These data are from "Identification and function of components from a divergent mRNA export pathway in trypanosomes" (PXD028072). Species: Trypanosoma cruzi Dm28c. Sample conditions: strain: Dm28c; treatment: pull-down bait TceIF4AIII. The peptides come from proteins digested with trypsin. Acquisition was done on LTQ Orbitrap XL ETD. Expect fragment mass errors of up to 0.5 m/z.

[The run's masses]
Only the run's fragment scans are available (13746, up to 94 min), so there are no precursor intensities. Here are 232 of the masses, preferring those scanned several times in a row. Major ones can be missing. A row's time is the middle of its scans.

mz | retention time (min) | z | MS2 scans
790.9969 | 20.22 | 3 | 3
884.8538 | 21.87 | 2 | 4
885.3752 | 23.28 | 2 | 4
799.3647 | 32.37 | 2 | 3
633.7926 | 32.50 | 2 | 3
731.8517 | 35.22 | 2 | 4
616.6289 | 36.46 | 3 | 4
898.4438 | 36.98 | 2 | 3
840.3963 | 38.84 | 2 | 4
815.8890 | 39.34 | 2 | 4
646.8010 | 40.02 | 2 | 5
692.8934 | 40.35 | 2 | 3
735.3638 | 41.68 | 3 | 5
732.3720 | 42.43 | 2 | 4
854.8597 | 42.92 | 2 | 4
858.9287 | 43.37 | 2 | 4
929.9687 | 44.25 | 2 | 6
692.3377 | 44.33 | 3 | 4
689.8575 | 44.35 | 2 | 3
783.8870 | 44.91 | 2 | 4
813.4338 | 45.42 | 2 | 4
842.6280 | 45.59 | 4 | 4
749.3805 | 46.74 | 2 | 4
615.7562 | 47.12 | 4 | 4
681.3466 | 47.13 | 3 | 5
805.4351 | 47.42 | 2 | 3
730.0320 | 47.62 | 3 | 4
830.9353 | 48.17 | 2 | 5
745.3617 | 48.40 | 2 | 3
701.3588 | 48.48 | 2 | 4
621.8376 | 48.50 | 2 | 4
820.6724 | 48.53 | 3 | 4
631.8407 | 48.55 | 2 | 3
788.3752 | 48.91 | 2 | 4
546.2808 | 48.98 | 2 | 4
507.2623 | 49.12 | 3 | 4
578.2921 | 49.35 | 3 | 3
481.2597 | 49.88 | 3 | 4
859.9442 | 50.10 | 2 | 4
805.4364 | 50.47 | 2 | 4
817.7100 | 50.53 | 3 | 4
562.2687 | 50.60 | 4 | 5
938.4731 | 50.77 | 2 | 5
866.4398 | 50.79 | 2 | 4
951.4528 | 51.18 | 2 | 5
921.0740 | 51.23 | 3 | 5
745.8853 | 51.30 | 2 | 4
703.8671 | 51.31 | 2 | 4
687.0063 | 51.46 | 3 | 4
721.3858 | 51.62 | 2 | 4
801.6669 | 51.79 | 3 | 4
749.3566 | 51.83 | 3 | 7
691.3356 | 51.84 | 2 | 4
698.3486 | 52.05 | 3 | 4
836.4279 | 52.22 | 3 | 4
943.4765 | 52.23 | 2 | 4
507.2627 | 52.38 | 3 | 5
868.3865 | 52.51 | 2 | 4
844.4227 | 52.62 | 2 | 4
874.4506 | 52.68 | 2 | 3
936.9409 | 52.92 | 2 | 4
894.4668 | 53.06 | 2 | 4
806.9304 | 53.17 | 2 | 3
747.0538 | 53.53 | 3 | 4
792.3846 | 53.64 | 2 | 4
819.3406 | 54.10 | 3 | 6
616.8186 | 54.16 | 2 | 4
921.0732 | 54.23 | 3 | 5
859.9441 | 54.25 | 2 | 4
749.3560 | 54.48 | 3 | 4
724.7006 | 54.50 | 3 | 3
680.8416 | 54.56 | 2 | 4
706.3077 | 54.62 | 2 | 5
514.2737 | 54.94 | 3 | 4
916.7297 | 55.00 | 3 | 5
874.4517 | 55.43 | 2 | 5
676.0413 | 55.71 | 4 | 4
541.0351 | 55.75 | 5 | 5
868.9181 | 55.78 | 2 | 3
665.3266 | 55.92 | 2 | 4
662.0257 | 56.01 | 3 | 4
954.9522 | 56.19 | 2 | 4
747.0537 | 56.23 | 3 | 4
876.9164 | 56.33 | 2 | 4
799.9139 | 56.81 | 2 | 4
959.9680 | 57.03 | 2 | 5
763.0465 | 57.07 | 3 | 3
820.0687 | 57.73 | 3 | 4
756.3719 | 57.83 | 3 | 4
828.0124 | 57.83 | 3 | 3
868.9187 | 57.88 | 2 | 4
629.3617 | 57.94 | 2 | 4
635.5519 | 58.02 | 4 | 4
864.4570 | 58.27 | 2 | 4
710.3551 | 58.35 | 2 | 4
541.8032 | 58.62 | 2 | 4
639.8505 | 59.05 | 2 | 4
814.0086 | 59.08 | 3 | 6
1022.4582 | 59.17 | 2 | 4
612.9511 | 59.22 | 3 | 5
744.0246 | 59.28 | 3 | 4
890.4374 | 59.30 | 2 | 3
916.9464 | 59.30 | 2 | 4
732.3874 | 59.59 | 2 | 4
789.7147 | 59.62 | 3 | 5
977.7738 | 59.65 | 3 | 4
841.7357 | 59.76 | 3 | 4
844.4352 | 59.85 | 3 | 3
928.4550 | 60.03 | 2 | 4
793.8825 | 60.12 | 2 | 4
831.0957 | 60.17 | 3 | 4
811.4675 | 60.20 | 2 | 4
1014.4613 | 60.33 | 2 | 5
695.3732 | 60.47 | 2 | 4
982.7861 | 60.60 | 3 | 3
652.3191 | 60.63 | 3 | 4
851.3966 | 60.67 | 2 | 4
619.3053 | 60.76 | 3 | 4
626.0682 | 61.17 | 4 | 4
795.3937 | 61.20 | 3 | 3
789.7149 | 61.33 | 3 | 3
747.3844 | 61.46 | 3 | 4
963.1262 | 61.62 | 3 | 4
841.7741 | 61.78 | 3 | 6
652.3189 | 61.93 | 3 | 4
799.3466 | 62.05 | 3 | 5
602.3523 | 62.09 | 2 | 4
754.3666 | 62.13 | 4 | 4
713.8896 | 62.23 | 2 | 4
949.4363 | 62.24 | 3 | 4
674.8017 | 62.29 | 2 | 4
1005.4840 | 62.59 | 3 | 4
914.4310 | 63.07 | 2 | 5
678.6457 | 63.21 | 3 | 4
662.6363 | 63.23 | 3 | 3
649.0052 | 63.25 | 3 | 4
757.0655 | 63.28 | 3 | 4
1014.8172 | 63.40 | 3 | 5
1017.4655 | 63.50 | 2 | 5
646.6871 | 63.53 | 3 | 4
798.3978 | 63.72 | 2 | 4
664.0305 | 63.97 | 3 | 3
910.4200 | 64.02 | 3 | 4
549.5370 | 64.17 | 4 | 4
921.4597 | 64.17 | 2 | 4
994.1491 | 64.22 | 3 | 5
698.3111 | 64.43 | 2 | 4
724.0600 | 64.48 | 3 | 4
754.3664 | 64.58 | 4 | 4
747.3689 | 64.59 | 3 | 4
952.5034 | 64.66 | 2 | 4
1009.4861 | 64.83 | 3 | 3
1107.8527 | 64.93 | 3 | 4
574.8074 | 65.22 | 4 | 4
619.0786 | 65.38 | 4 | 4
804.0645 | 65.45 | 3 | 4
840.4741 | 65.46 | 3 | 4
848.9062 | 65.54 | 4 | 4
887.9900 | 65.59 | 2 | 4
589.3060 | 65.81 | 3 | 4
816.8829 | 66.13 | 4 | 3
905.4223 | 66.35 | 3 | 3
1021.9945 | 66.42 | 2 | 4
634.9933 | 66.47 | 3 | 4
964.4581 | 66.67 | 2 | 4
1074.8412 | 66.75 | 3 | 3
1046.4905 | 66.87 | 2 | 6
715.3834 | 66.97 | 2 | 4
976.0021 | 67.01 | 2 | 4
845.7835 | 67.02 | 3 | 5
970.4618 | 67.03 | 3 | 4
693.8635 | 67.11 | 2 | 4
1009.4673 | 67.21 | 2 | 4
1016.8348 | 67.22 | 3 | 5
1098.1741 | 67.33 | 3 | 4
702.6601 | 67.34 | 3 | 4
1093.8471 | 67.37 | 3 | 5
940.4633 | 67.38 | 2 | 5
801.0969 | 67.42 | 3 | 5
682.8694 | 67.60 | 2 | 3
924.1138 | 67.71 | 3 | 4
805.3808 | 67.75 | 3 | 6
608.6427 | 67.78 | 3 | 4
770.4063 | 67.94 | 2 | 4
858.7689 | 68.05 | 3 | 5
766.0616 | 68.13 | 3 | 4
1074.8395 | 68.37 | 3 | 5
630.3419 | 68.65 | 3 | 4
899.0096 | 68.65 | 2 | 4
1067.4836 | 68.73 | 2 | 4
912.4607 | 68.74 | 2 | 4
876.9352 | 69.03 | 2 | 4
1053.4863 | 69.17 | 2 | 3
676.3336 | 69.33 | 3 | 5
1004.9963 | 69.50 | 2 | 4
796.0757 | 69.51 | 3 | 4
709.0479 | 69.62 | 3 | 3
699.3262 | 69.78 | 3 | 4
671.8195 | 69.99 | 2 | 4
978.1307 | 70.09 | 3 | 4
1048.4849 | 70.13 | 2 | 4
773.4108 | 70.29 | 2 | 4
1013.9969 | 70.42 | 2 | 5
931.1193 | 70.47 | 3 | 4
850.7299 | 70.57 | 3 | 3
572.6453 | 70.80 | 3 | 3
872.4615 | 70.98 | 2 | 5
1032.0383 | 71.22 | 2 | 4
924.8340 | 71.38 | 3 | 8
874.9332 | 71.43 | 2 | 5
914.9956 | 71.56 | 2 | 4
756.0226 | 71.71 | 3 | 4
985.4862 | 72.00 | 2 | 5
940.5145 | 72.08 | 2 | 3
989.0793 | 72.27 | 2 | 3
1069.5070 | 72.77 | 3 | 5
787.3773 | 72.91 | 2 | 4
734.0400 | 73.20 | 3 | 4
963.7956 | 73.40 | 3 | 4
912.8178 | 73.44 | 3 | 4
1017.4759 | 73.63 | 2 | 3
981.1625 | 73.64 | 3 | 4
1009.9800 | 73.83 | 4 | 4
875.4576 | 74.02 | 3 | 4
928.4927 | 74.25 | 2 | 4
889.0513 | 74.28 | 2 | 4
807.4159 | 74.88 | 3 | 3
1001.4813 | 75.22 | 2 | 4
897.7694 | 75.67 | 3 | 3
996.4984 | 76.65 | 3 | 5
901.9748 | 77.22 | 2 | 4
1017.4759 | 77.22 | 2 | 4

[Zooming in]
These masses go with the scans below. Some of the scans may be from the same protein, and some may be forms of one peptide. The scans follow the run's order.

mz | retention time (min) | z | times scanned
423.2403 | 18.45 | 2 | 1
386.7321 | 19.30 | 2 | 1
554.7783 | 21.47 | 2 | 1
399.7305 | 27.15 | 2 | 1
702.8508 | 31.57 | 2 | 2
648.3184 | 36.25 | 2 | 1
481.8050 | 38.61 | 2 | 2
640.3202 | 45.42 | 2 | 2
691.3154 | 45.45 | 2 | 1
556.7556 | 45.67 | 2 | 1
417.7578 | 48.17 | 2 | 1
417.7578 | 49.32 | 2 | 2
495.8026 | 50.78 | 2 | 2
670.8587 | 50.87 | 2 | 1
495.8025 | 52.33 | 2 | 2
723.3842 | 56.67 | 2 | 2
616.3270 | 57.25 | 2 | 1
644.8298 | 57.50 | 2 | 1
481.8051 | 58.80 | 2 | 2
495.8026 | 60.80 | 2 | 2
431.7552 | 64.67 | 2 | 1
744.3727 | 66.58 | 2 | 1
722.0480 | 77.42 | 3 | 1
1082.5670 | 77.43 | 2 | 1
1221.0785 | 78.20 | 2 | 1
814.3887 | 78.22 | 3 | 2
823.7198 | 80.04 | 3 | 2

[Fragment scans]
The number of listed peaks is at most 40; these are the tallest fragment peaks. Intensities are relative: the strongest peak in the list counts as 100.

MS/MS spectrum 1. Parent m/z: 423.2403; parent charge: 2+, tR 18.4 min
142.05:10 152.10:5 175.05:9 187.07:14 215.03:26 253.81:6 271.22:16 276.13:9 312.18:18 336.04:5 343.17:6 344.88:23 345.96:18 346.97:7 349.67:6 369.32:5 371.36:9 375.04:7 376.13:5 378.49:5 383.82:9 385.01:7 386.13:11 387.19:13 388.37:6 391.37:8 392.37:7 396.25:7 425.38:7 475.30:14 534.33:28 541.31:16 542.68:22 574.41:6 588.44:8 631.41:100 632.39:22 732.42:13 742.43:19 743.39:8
Interpreted peaks:
y6: 631.41
b2: 215.03
y6 isotope: 632.39
a2: 187.07
y4: 475.30
y7: 732.42
b4: 371.36
y5: 574.41
a4: 343.17
Potential peptides:
1. LTGVEAQK [near certain]
From: T-complex protein 1 subunit epsilon (TCDM_04420, V5DHJ5)

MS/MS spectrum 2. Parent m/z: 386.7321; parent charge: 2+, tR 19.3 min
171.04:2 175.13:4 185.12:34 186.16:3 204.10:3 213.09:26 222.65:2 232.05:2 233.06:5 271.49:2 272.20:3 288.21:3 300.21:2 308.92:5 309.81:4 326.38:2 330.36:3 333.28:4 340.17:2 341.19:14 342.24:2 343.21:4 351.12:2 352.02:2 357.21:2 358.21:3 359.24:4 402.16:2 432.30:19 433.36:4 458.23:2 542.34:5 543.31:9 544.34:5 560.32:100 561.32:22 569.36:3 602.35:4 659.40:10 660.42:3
Interpreted peaks:
y5: 560.32
a2: 185.12
b2: 213.09
y5 isotope: 561.32
y4: 432.30
b3: 341.19
y6: 659.40
y5-NH3: 543.31
y5-H2O: 542.34
y5-NH3 isotope: 544.34
y4 isotope: 433.36
y3: 333.28
y6 isotope: 660.42
y2: 204.10
b5: 569.36
Potential peptides:
1. IVQVEGK [near certain]
From: T-complex protein 1 subunit epsilon (TCDM_04420, V5DHJ5)

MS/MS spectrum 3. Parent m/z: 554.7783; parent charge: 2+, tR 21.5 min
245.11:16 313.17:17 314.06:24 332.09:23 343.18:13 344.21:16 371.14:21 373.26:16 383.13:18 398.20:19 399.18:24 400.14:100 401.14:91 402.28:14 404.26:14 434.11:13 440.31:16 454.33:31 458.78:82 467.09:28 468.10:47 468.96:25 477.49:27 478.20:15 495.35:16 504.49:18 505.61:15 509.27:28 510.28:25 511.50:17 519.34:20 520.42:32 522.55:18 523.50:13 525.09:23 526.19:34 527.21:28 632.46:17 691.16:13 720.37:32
Interpreted peaks: none made
Potential peptides: unknown

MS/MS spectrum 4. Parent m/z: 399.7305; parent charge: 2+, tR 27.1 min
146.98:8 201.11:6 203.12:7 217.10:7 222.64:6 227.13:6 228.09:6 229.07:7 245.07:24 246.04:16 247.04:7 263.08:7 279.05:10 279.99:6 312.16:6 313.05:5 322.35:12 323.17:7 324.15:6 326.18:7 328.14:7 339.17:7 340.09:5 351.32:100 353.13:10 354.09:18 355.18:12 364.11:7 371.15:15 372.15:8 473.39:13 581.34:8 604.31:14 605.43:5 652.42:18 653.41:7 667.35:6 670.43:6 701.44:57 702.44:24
Interpreted peaks:
y7^2: 351.32
y7: 701.44
y7 isotope: 702.44
b7: 652.42
y6: 604.31
y5: 473.39
b6: 581.34
b7 isotope: 653.41
b3: 326.18
y2-NH3: 201.11
y6 isotope: 605.43
Potential peptides:
1. PPMLAAAK [near certain]
From: Putative Mitochondrial outer membrane protein porin (C4B63_34g297, A0A2V2VBP0)

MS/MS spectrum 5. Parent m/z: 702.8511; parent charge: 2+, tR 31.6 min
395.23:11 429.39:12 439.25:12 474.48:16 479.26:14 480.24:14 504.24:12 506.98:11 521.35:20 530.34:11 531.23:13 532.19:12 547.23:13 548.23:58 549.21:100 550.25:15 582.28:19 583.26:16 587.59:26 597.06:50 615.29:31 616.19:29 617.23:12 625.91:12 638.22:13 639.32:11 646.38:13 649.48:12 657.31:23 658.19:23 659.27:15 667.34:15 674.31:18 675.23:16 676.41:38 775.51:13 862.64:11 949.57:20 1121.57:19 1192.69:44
Interpreted peaks:
y12^2: 597.06
y12: 1192.69
y6: 676.41
y9: 949.57
y11: 1121.57
y4: 474.48
y7: 775.51
y13^2: 646.38
y8: 862.64
Potential peptides:
1. IVAGDSSVDSAEVR [near certain]
From: Exosome component CSL4 (TCDM_08906, V5AR97)

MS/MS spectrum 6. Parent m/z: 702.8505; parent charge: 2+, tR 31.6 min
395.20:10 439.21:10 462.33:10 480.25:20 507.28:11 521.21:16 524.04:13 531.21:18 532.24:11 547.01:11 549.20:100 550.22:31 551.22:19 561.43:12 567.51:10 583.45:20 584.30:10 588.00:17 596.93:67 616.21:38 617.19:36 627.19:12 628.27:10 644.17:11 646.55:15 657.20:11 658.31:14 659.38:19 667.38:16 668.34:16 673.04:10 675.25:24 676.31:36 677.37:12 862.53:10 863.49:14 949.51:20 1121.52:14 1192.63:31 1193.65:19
Same precursor as scan 5 and at about the same time. Recurring here: that scan's y6, y8, y9, y11, y12, y12^2 and y13^2.
Interpreted peaks:
y12^2: 596.93
y6: 676.31
y12: 1192.63
y9: 949.51
y12 isotope: 1193.65
y6-NH3: 659.38
y13^2: 646.55
y6-H2O: 658.31
y11: 1121.52
y6 isotope: 677.37
y5 or y11^2: 561.43
y8: 862.53
Potential peptides:
1. IVAGDSSVDSAEVR [near certain]
From: Exosome component CSL4 (TCDM_08906, V5AR97)

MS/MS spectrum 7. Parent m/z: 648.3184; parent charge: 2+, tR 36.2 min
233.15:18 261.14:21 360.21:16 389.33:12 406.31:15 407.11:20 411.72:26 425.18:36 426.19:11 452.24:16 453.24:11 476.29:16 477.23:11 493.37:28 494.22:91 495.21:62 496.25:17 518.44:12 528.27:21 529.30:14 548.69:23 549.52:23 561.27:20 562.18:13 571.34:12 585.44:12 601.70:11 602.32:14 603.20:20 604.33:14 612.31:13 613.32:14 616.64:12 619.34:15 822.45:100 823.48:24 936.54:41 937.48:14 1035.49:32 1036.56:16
Interpreted peaks:
y8: 822.45
y9: 936.54
y10: 1035.49
y8^2: 411.72
y8 isotope: 823.48
b2: 261.14
y6-NH3: 561.27
a2: 233.15
y10 isotope: 1036.56
b3: 360.21
y4: 406.31
y9 isotope: 937.48
b5: 571.34
y10^2: 518.44
Potential peptides:
1. LFVNPM[Oxidation]ATSDGK [very likely]
From: Putative Mitochondrial outer membrane protein porin (C4B63_34g297, A0A2V2VBP0)

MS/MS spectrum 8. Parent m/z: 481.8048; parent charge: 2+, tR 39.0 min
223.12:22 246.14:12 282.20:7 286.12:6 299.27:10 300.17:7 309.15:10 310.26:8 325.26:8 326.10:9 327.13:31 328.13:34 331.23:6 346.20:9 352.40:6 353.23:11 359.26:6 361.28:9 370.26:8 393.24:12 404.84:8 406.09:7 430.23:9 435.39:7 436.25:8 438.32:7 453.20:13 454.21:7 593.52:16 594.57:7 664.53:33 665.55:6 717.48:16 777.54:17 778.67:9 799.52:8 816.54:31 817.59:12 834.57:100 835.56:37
Interpreted peaks:
y8: 834.57
y8 isotope: 835.56
y6: 664.53
b8: 816.54
y7: 777.54
b7: 717.48
y5: 593.52
b8 isotope: 817.59
y2: 246.14
y3: 393.24
b4-NH3: 353.23
b3: 299.27
y7 isotope: 778.67
b8-NH3: 799.52
b4: 370.26
y5 isotope: 594.57
b3-NH3: 282.20
y6 isotope: 665.55
b7^2: 359.26
b4-H2O: 352.40
Potential peptides:
1. KGLAISFVK [near certain]
From: Probable eukaryotic initiation factor 4A (TCDM_08391, V5ASE8)

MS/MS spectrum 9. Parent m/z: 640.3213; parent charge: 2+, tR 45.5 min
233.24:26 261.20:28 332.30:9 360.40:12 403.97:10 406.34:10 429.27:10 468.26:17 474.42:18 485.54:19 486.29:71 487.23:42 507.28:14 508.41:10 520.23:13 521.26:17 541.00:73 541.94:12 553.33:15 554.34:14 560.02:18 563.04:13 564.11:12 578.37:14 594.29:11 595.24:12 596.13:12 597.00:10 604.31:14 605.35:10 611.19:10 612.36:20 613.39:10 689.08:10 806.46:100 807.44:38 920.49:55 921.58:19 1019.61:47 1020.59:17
Relative to scan 7, this peptide measures about 15.99 Da lighter. The peaks in common include that scan's b2, b3 and y4. Shifted by that mass, divided by the ion's charge: scan 7's y8 to 806.46, y8^2 to 403.97, y9 to 920.49, y10 to 1019.61.
Interpreted peaks:
y8: 806.46
y9: 920.49
y10: 1019.61
y8 isotope: 807.44
b2: 261.20
a2: 233.24
y9 isotope: 921.58
b4: 474.42
y10 isotope: 1020.59
b5-H2O: 553.33
y6: 578.37
y5: 507.28
b3: 360.40
y4: 406.34
y8^2: 403.97
a3: 332.30
Potential peptides:
1. LFVNPMATSDGK [near certain]
From: Putative Mitochondrial outer membrane protein porin (C4B63_34g297, A0A2V2VBP0)

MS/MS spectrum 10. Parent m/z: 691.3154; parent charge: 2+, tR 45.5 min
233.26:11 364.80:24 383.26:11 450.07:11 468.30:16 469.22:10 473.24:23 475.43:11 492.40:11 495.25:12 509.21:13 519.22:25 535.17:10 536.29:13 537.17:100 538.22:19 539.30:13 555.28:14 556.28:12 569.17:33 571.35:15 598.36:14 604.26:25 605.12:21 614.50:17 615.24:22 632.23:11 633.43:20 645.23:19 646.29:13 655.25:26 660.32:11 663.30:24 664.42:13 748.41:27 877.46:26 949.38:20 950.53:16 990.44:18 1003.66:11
Interpreted peaks:
y9^2: 569.17
y6: 748.41
y7: 877.46
y4: 473.24
y5: 633.43
y8: 990.44
Potential peptides:
1. MIFIEDC[Carbamidomethyl]PNSR [near certain]
From: T-complex protein 1 subunit epsilon (TCDM_04420, V5DHJ5)

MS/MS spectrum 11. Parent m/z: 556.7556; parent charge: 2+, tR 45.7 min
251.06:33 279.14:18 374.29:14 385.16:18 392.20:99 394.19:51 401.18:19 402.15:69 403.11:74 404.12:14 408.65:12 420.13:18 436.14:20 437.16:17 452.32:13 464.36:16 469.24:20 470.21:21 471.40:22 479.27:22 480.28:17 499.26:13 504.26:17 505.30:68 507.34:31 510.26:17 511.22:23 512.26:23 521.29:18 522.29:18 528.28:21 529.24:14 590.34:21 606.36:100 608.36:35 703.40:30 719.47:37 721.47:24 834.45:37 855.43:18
Interpreted peaks:
y5: 606.36
y3: 392.20
y4: 505.30
b3: 394.19
y7: 834.45
y6: 719.47
b5: 608.36
a2: 251.06
b4: 507.34
b6-H2O: 703.40
b6: 721.47
a4: 479.27
b5-H2O: 590.34
b2: 279.14
y3-H2O: 374.29
y8^2: 499.26
Potential peptides:
1. DYDLTLGC[Carbamidomethyl]R [near certain]
From: Putative Mitochondrial outer membrane protein porin (C4B63_34g297, A0A2V2VBP0)

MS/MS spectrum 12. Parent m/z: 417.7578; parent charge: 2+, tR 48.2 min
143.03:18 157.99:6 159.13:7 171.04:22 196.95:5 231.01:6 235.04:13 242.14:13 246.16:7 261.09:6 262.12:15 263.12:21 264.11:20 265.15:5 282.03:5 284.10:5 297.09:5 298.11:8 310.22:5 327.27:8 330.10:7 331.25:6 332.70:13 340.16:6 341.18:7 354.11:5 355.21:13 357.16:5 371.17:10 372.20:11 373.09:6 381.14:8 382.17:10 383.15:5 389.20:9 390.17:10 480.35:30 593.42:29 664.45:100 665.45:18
Against scan 8, the neutral mass is about 128.09 Da lighter. Recurring here: that scan's y2, y5 and y6. Moved by the same mass: that scan's b3 to 171.04 (b2 here), b4 to 242.14 (b3 here).
Interpreted peaks:
y6: 664.45
y4: 480.35
y5: 593.42
b2: 171.04
y6 isotope: 665.45
a2: 143.03
b4: 355.21
y6^2: 332.70
b3: 242.14
y7^2: 389.20
a4: 327.27
y2: 246.16
Potential peptides:
1. GLAISFVK [near certain]
From: Probable eukaryotic initiation factor 4A (TCDM_08391, V5ASE8)

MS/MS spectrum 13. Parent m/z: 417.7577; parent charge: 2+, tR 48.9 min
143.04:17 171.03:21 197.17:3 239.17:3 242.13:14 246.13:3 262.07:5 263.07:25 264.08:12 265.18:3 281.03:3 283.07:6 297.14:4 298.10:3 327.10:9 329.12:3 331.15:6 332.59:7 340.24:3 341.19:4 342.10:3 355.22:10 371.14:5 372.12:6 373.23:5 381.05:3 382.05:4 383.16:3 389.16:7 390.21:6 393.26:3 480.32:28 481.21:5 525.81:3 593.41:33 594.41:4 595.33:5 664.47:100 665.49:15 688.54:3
The same precursor as scan 12. Recurring here: that scan's b2, b3, b4, y2, y4, y5 and y6.
Interpreted peaks:
y6: 664.47
y5: 593.41
y4: 480.32
b2: 171.03
a2: 143.04
y6 isotope: 665.49
b3: 242.13
b4: 355.22
y4 isotope: 481.21
y5 isotope: 594.41
y3: 393.26
y2: 246.13
b7: 688.54
Potential peptides:
1. GLAISFVK [near certain]
From: Probable eukaryotic initiation factor 4A (TCDM_08391, V5ASE8)

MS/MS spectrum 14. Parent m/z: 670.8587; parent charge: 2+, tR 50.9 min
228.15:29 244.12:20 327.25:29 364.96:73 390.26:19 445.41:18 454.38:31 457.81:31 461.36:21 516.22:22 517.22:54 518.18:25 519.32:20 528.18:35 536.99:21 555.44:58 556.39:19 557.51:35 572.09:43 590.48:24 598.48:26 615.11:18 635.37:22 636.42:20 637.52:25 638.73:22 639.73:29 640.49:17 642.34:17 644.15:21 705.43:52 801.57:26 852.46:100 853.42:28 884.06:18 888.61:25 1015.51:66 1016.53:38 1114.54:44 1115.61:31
Interpreted peaks:
y5: 555.44
y4: 454.38
y7: 801.57
y6-NH3: 637.52
y8: 888.61
y10-H2O^2: 536.99
y2: 244.12
y5 isotope: 556.39
Potential peptides:
1. SYTTSFVTPIPK [near certain]
From: Putative Mitochondrial outer membrane protein porin (C4B63_34g297, A0A2V2VBP0)

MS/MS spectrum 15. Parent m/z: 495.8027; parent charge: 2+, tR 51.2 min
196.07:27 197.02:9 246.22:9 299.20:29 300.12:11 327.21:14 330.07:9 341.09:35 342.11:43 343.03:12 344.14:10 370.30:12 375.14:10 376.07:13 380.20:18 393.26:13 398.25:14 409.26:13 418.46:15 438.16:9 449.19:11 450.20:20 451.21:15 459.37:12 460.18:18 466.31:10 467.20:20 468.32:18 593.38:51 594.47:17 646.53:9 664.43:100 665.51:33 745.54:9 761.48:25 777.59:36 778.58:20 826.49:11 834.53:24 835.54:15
Relative to scan 8, the neutral mass is about 28.00 Da heavier. Shared peaks include that scan's y2, y3, y5, y6, y7 and y8. Shifted by that mass: scan 8's b3 to 327.21, b4 to 398.25, b7 to 745.54.
Interpreted peaks:
y6: 664.43
y5: 593.38
y7: 777.59
y6 isotope: 665.51
a3: 299.20
b2-H2O: 196.07
y8: 834.53
y7 isotope: 778.58
b4-H2O: 380.20
y5 isotope: 594.47
y8 isotope: 835.54
b3: 327.21
b4: 398.25
y3: 393.26
a4: 370.30
b8-H2O: 826.49
y2: 246.22
b7: 745.54
Potential peptides:
1. [Formyl]-KGLAISFVK [very likely]
From: Probable eukaryotic initiation factor 4A (TCDM_08391, V5ASE8)

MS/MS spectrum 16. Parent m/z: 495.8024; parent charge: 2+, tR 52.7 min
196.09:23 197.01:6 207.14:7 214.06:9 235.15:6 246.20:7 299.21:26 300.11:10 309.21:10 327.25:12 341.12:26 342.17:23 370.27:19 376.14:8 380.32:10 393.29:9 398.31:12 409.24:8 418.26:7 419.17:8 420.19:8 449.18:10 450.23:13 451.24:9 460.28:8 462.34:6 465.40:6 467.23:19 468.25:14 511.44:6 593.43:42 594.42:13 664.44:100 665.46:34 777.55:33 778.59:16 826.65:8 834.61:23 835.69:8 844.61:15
Same precursor as scan 15, but 2 min later. The peaks in common include scan 15's b3, b4, y2, y3, y5, y6, y7 and y8.
Interpreted peaks:
y6: 664.44
y5: 593.43
y6 isotope: 665.46
y7: 777.55
a3: 299.21
y8: 834.61
b2-H2O: 196.09
a4: 370.27
y7 isotope: 778.59
b8: 844.61
y5 isotope: 594.42
b3: 327.25
b4: 398.31
b3-H2O: 309.21
b4-H2O: 380.32
b2: 214.06
y3: 393.29
y8 isotope: 835.69
y3-NH3: 376.14
y2: 246.20
b5: 511.44
y4-H2O: 462.34
Potential peptides:
1. [Formyl]-KGLAISFVK [likely]
2. K[Formyl]GLAISFVK [long shot]
From: Probable eukaryotic initiation factor 4A (TCDM_08391, V5ASE8)

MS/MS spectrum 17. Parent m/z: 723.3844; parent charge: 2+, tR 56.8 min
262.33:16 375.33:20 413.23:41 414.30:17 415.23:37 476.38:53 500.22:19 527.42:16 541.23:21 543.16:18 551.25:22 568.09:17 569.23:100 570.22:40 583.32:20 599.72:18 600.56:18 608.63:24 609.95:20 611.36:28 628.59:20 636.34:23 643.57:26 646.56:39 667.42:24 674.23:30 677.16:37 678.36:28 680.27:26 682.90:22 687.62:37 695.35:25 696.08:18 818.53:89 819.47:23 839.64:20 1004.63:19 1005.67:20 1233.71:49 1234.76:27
Interpreted peaks:
y8: 818.53
y4: 476.38
y11: 1233.71
y6: 646.56
b5-NH3: 611.36
y11 isotope: 1234.76
y11-H2O^2: 608.63
y8 isotope: 819.47
y3: 375.33
y9: 1004.63
y2: 262.33
Potential peptides:
1. LVDNWTAAVTLDK [near certain]
From: Putative Mitochondrial outer membrane protein porin (C4B63_34g297, A0A2V2VBP0)

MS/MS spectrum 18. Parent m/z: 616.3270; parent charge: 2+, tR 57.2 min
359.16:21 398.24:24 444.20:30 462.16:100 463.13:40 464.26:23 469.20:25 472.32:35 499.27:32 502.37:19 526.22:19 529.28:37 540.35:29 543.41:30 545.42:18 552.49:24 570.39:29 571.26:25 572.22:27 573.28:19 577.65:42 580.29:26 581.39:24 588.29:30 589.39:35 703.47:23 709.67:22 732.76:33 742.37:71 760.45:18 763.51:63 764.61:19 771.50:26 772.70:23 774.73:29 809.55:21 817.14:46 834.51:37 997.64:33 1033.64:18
Interpreted peaks:
b7-H2O: 742.37
y7: 763.51
y8: 834.51
y4: 472.32
y9: 997.64
y9^2: 499.27
y5: 543.41
b4: 469.20
b3: 398.24
y3: 359.16
b5: 526.22
y7 isotope: 764.61
b7: 760.45
Potential peptides:
1. YAYAGYALAIR [near certain]
From: Putative Mitochondrial outer membrane protein porin (C4B63_34g297, A0A2V2VBP0)

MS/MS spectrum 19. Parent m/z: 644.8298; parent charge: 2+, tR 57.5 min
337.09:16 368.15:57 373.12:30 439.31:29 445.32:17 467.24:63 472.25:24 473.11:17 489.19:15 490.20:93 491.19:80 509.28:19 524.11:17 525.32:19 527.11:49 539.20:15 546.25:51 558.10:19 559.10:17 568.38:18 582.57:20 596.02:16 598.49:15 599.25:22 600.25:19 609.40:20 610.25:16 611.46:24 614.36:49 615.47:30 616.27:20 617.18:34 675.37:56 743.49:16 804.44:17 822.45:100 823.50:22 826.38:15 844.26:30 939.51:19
Interpreted peaks:
y7: 822.45
b4: 467.24
b3: 368.15
y6: 675.37
y5: 546.25
b5: 614.36
b7: 844.26
a4: 439.31
y7 isotope: 823.50
y9^2: 525.32
b8-H2O: 939.51
y4: 445.32
y7-H2O: 804.44
b7-H2O: 826.38
Potential peptides:
1. [Gln->pyro-Glu]-QQQVFETLQGK [near certain]
From: T-complex protein 1 subunit epsilon (TCDM_04420, V5DHJ5)

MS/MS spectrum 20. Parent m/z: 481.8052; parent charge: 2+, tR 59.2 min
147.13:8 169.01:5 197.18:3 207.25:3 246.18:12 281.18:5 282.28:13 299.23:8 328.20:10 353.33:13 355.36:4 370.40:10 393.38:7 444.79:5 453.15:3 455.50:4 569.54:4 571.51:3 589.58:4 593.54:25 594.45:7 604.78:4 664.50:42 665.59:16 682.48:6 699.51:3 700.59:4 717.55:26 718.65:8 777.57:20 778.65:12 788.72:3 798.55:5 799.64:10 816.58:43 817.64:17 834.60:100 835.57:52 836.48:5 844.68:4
The same precursor as scan 8, but 20 min later. Shared peaks include scan 8's b7, b8, y2, y3, y5, y6, y7 and y8.
Interpreted peaks:
y8: 834.60
y8 isotope: 835.57
b8: 816.58
y6: 664.50
b7: 717.55
y5: 593.54
y7: 777.57
b8 isotope: 817.64
y6 isotope: 665.59
b3-NH3: 282.28
b4-NH3: 353.33
y7 isotope: 778.65
y2: 246.18
b8-NH3: 799.64
b4: 370.40
y1: 147.13
b7 isotope: 718.65
b3: 299.23
y5 isotope: 594.45
y3: 393.38
b8-H2O: 798.55
b3-H2O: 281.18
b7-NH3: 700.59
a5: 455.50
b7-H2O: 699.51
Potential peptides:
1. KGLAISFVK [near certain]
From: Probable eukaryotic initiation factor 4A (TCDM_08391, V5ASE8)

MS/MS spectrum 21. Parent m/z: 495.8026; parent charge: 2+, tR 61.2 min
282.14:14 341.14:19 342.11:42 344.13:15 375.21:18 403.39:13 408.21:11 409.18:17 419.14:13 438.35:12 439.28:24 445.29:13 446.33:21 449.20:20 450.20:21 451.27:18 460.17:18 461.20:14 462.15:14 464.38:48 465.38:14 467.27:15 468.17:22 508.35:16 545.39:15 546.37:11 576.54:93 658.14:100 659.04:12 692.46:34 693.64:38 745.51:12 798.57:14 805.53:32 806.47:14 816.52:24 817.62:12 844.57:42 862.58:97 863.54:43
Compared with scan 20, the neutral mass is about 27.99 Da heavier. Shifted by that mass: that scan's b7 to 745.51, b8 to 844.57, y6 to 692.46, y7 to 805.53, y8 to 862.58.
Interpreted peaks:
y8: 862.58
y8 isotope: 863.54
b8: 844.57
y6: 692.46
y7: 805.53
a8: 816.52
y3-H2O: 375.21
y4: 508.35
y7 isotope: 806.47
y7^2: 403.39
b7: 745.51
Potential peptides:
1. KGLAIS[Formyl]FVK [very likely]
From: Probable eukaryotic initiation factor 4A (TCDM_08391, V5ASE8)

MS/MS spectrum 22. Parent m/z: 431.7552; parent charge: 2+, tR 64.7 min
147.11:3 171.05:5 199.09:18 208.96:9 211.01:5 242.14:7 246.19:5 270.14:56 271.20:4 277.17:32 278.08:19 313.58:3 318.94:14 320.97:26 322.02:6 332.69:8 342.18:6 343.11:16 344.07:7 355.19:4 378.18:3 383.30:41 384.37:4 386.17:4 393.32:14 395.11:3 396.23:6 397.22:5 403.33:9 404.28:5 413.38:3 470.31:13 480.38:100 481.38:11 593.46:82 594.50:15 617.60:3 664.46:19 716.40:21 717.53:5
Compared with scan 12, this peptide measures about 27.99 Da heavier. Shared peaks include scan 12's y2, y4, y5 and y6. Shifted by that mass: scan 12's b2 to 199.09, b3 to 270.14, b4 to 383.30.
Interpreted peaks:
y4: 480.38
y5: 593.46
b3: 270.14
b4: 383.30
b7: 716.40
y6: 664.46
b2: 199.09
y5 isotope: 594.50
y3: 393.32
b5: 470.31
y4 isotope: 481.38
a3: 242.14
y2: 246.19
b7 isotope: 717.53
b4 isotope: 384.37
y1: 147.11
Potential peptides:
1. [Formyl]-GLAISFVK [very likely]
From: Probable eukaryotic initiation factor 4A (TCDM_08391, V5ASE8)

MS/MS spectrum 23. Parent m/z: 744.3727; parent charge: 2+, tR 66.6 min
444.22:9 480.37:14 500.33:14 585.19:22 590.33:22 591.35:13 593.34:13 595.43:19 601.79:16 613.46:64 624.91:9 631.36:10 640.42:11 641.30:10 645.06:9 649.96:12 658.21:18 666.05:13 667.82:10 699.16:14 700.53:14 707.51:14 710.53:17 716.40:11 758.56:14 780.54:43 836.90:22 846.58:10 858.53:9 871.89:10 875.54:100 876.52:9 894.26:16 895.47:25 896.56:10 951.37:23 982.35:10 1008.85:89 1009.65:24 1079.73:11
Interpreted peaks:
y8: 875.54
b9: 1008.85
b5: 613.46
b8: 895.47
b5-H2O: 595.43
b6: 710.53
y6: 707.51
b4: 500.33
y4: 480.37
y5: 593.34
b10: 1079.73
b8 isotope: 896.56
y8 isotope: 876.52
y8-NH3: 858.53
Potential peptides:
1. QIEELPANIADQF [near certain]
From: Probable eukaryotic initiation factor 4A (TCDM_08391, V5ASE8)

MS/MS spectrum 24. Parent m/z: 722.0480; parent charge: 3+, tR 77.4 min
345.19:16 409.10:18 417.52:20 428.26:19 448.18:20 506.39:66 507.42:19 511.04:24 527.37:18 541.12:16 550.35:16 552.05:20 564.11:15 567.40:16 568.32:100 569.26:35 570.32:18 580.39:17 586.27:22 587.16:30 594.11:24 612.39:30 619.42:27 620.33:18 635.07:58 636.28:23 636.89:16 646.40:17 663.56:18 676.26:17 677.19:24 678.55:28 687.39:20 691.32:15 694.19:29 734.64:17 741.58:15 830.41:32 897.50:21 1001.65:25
Interpreted peaks:
b11-H2O^2: 568.32
y4: 506.39
b15^2: 830.41
y10^2: 612.39
y5: 619.42
y7: 897.50
y4 isotope: 507.42
y3: 409.10
b7: 741.58
Potential peptides:
1. GIDVEQVSLVLNYDLPFSR [very likely]
From: Probable eukaryotic initiation factor 4A (TCDM_08391, V5ASE8)

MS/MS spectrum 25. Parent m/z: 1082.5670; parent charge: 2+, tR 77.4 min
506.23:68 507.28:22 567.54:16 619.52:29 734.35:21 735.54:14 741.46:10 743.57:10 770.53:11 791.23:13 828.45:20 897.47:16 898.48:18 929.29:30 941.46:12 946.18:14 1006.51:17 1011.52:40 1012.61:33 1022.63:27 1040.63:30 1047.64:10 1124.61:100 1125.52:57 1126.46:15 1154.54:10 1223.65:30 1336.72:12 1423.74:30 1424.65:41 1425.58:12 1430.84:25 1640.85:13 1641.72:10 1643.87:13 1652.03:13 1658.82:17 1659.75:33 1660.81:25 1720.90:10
The same neutral mass as scan 24, in a different charge state and at about the same time. Recurring here: that scan's b7, y4, y5 and y7.
Interpreted peaks:
y9: 1124.61
y4: 506.23
y9 isotope: 1125.52
y8: 1011.52
y12: 1423.74
b10: 1040.63
y10: 1223.65
y5: 619.52
b10-H2O: 1022.63
b13: 1430.84
y4 isotope: 507.28
y6: 734.35
b8: 828.45
b15: 1658.82
y7: 897.47
b15-H2O: 1640.85
y11: 1336.72
b9: 941.46
b7: 741.46
b15-H2O isotope: 1641.72
Potential peptides:
1. GIDVEQVSLVLNYDLPFSR [near certain]
From: Probable eukaryotic initiation factor 4A (TCDM_08391, V5ASE8)

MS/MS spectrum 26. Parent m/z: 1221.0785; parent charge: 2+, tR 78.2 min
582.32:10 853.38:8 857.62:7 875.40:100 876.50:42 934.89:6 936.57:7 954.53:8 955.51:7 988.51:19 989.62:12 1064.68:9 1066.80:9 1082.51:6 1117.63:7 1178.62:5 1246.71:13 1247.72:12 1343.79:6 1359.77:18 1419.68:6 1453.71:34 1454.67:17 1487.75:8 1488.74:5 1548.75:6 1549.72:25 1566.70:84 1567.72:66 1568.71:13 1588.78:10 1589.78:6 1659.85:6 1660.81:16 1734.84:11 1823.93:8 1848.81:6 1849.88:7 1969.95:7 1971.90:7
Relative to scan 23, the neutral mass is about 953.41 Da heavier. The peaks in common include that scan's y8. Moved by the same mass: scan 23's b4 to 1453.71 (b12 here), b5 to 1566.70 (b13 here), b8 to 1848.81 (b16 here).
Interpreted peaks:
y8: 875.40
b13: 1566.70
b13 isotope: 1567.72
y8 isotope: 876.50
b12: 1453.71
b13-NH3: 1549.72
y9: 988.51
y12: 1359.77
b12 isotope: 1454.67
y11: 1246.71
y11 isotope: 1247.72
y9 isotope: 989.62
b15: 1734.84
y14: 1588.78
y13: 1487.75
b8: 954.53
b7: 853.38
y17: 1969.95
b16 isotope: 1849.88
y10: 1117.63
b8-H2O: 936.57
b13-H2O: 1548.75
y15: 1659.85
b9: 1082.51
y14 isotope: 1589.78
b16: 1848.81
b10-NH3: 1178.62
y13 isotope: 1488.74
Potential peptides:
1. DVEQFYATQIEELPANIADQF [near certain]
From: Probable eukaryotic initiation factor 4A (TCDM_08391, V5ASE8)

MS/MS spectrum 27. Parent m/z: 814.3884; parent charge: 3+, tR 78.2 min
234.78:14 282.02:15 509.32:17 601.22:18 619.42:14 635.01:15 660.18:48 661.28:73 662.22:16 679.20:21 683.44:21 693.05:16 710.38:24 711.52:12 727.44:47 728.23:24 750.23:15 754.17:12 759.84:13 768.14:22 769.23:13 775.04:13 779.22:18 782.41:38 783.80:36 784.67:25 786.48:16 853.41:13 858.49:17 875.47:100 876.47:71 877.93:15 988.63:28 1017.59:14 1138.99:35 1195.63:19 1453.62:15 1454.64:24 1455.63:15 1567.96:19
The same neutral mass as scan 26, at another charge and at about the same time. Recurring here: that scan's b7, b12, y8 and y9.
Interpreted peaks:
y8: 875.47
y8 isotope: 876.47
b12^2: 727.44
b6: 782.41
b13^2: 783.80
b20^2: 1138.99
y9: 988.63
b10: 1195.63
b5-H2O: 601.22
y8-NH3: 858.49
b12: 1453.62
b5: 619.42
b13-H2O^2: 775.04
b7: 853.41
Potential peptides:
1. DVEQFYATQIEELPANIADQF [very likely]
From: Probable eukaryotic initiation factor 4A (TCDM_08391, V5ASE8)

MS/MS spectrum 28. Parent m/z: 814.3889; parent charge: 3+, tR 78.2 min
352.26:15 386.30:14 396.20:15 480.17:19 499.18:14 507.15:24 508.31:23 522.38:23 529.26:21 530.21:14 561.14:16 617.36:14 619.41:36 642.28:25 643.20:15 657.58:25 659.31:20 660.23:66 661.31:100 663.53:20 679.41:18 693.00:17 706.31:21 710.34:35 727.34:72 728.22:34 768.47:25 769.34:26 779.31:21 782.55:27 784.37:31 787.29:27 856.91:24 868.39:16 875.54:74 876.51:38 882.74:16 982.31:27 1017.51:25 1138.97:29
Same precursor as scan 27 and at about the same time. Shared peaks include that scan's b5, b6, b12^2, b20^2 and y8.
Interpreted peaks:
y8: 875.54
b12^2: 727.34
y8 isotope: 876.51
b5: 619.41
b20^2: 1138.97
b6: 782.55
y4: 480.17
b15^2: 868.39
Potential peptides:
1. DVEQFYATQIEELPANIADQF [toss-up]
From: Probable eukaryotic initiation factor 4A (TCDM_08391, V5ASE8), if the peptide is right

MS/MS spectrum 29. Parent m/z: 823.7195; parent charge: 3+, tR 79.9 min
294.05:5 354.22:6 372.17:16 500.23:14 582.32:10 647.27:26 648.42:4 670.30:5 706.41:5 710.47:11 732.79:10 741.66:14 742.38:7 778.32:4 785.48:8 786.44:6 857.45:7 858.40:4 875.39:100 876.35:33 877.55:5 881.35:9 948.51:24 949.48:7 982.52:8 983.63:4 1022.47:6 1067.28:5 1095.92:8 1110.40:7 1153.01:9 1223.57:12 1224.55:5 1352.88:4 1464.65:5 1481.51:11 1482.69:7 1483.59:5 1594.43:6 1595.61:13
Relative to scan 27, the neutral mass is about 27.99 Da heavier. Shared peaks include scan 27's y8. Moved by the same mass, divided by the ion's charge: scan 27's b5 to 647.27, b7 to 881.35, b10 to 1223.57, b12 to 1481.51, b12^2 to 741.66.
Interpreted peaks:
y8: 875.39
y8 isotope: 876.35
b5: 647.27
b3: 372.17
b12^2: 741.66
b4: 500.23
b10: 1223.57
b12: 1481.51
b12-H2O^2 or b12-NH3^2: 732.79
b20^2: 1153.01
b7: 881.35
b8: 982.52
y8-H2O: 857.45
b9: 1110.40
b12 isotope: 1482.69
b3-H2O: 354.22
b12-NH3: 1464.65
b10 isotope: 1224.55
y2: 294.05
y7: 778.32
b8 isotope: 983.63
b5 isotope: 648.42
Potential peptides:
1. [Formyl]-DVEQFYATQIEELPANIADQF [very likely]
From: Probable eukaryotic initiation factor 4A (TCDM_08391, V5ASE8)

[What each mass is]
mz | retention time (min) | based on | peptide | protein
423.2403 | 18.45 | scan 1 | LTGVEAQK | T-complex protein 1 subunit epsilon (V5DHJ5)
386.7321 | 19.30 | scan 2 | IVQVEGK | T-complex protein 1 subunit epsilon (V5DHJ5)
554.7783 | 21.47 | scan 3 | not assigned | -
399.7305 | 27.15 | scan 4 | PPMLAAAK | Putative Mitochondrial outer membrane protein porin (A0A2V2VBP0)
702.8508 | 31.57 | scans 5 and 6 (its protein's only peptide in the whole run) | IVAGDSSVDSAEVR | Exosome component CSL4 (V5AR97) (rests on one peptide)
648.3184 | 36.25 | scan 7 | LFVNPM[Oxidation]ATSDGK | Putative Mitochondrial outer membrane protein porin (A0A2V2VBP0)
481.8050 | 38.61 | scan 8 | KGLAISFVK | Probable eukaryotic initiation factor 4A (V5ASE8)
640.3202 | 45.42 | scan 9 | LFVNPMATSDGK | Putative Mitochondrial outer membrane protein porin (A0A2V2VBP0)
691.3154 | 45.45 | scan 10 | MIFIEDC[Carbamidomethyl]PNSR | T-complex protein 1 subunit epsilon (V5DHJ5)
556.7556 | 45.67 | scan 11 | DYDLTLGC[Carbamidomethyl]R | Putative Mitochondrial outer membrane protein porin (A0A2V2VBP0)
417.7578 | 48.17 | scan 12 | GLAISFVK | Probable eukaryotic initiation factor 4A (V5ASE8)
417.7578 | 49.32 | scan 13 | GLAISFVK | Probable eukaryotic initiation factor 4A (V5ASE8)
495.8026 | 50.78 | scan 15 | [Formyl]-KGLAISFVK | Probable eukaryotic initiation factor 4A (V5ASE8)
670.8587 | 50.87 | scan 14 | SYTTSFVTPIPK | Putative Mitochondrial outer membrane protein porin (A0A2V2VBP0)
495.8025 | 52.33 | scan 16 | [Formyl]-KGLAISFVK (site uncertain) | Probable eukaryotic initiation factor 4A (V5ASE8)
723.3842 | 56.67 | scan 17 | LVDNWTAAVTLDK | Putative Mitochondrial outer membrane protein porin (A0A2V2VBP0)
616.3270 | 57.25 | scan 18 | YAYAGYALAIR | Putative Mitochondrial outer membrane protein porin (A0A2V2VBP0)
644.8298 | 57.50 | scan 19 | [Gln->pyro-Glu]-QQQVFETLQGK | T-complex protein 1 subunit epsilon (V5DHJ5)
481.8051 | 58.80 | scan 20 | KGLAISFVK | Probable eukaryotic initiation factor 4A (V5ASE8)
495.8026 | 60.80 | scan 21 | KGLAIS[Formyl]FVK | Probable eukaryotic initiation factor 4A (V5ASE8)
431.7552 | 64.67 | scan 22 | [Formyl]-GLAISFVK | Probable eukaryotic initiation factor 4A (V5ASE8)
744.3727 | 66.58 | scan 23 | QIEELPANIADQF | Probable eukaryotic initiation factor 4A (V5ASE8)
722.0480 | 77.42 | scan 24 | GIDVEQVSLVLNYDLPFSR | Probable eukaryotic initiation factor 4A (V5ASE8)
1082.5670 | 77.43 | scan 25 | GIDVEQVSLVLNYDLPFSR | Probable eukaryotic initiation factor 4A (V5ASE8)
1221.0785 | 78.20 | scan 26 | DVEQFYATQIEELPANIADQF | Probable eukaryotic initiation factor 4A (V5ASE8)
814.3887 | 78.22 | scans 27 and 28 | DVEQFYATQIEELPANIADQF | Probable eukaryotic initiation factor 4A (V5ASE8)
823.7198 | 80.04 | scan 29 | [Formyl]-DVEQFYATQIEELPANIADQF | Probable eukaryotic initiation factor 4A (V5ASE8)

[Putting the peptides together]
- Scans 1, 2, 10 and 19: 4 peptides of T-complex protein 1 subunit epsilon (TCDM_04420, V5DHJ5). These scans cover residues 24-31, 367-377, 475-481 and 499-509 of its 538 residues.
- Scans 4, 7, 9, 11, 14, 17 and 18: 6 peptides of Putative Mitochondrial outer membrane protein porin (C4B63_34g297, A0A2V2VBP0). These scans cover residues 2-9, 48-59, 158-177, 183-194 and 249-261 of its 272 residues.
- Scans 8, 12, 13, 15, 16, 20, 21, 22, 23, 24, 25, 26, 27 and 29: 5 peptides of Probable eukaryotic initiation factor 4A (TCDM_08391, V5ASE8). These scans cover residues 324-342, 358-366 and 375-395 of its 395 residues. Scan 28 may belong here too.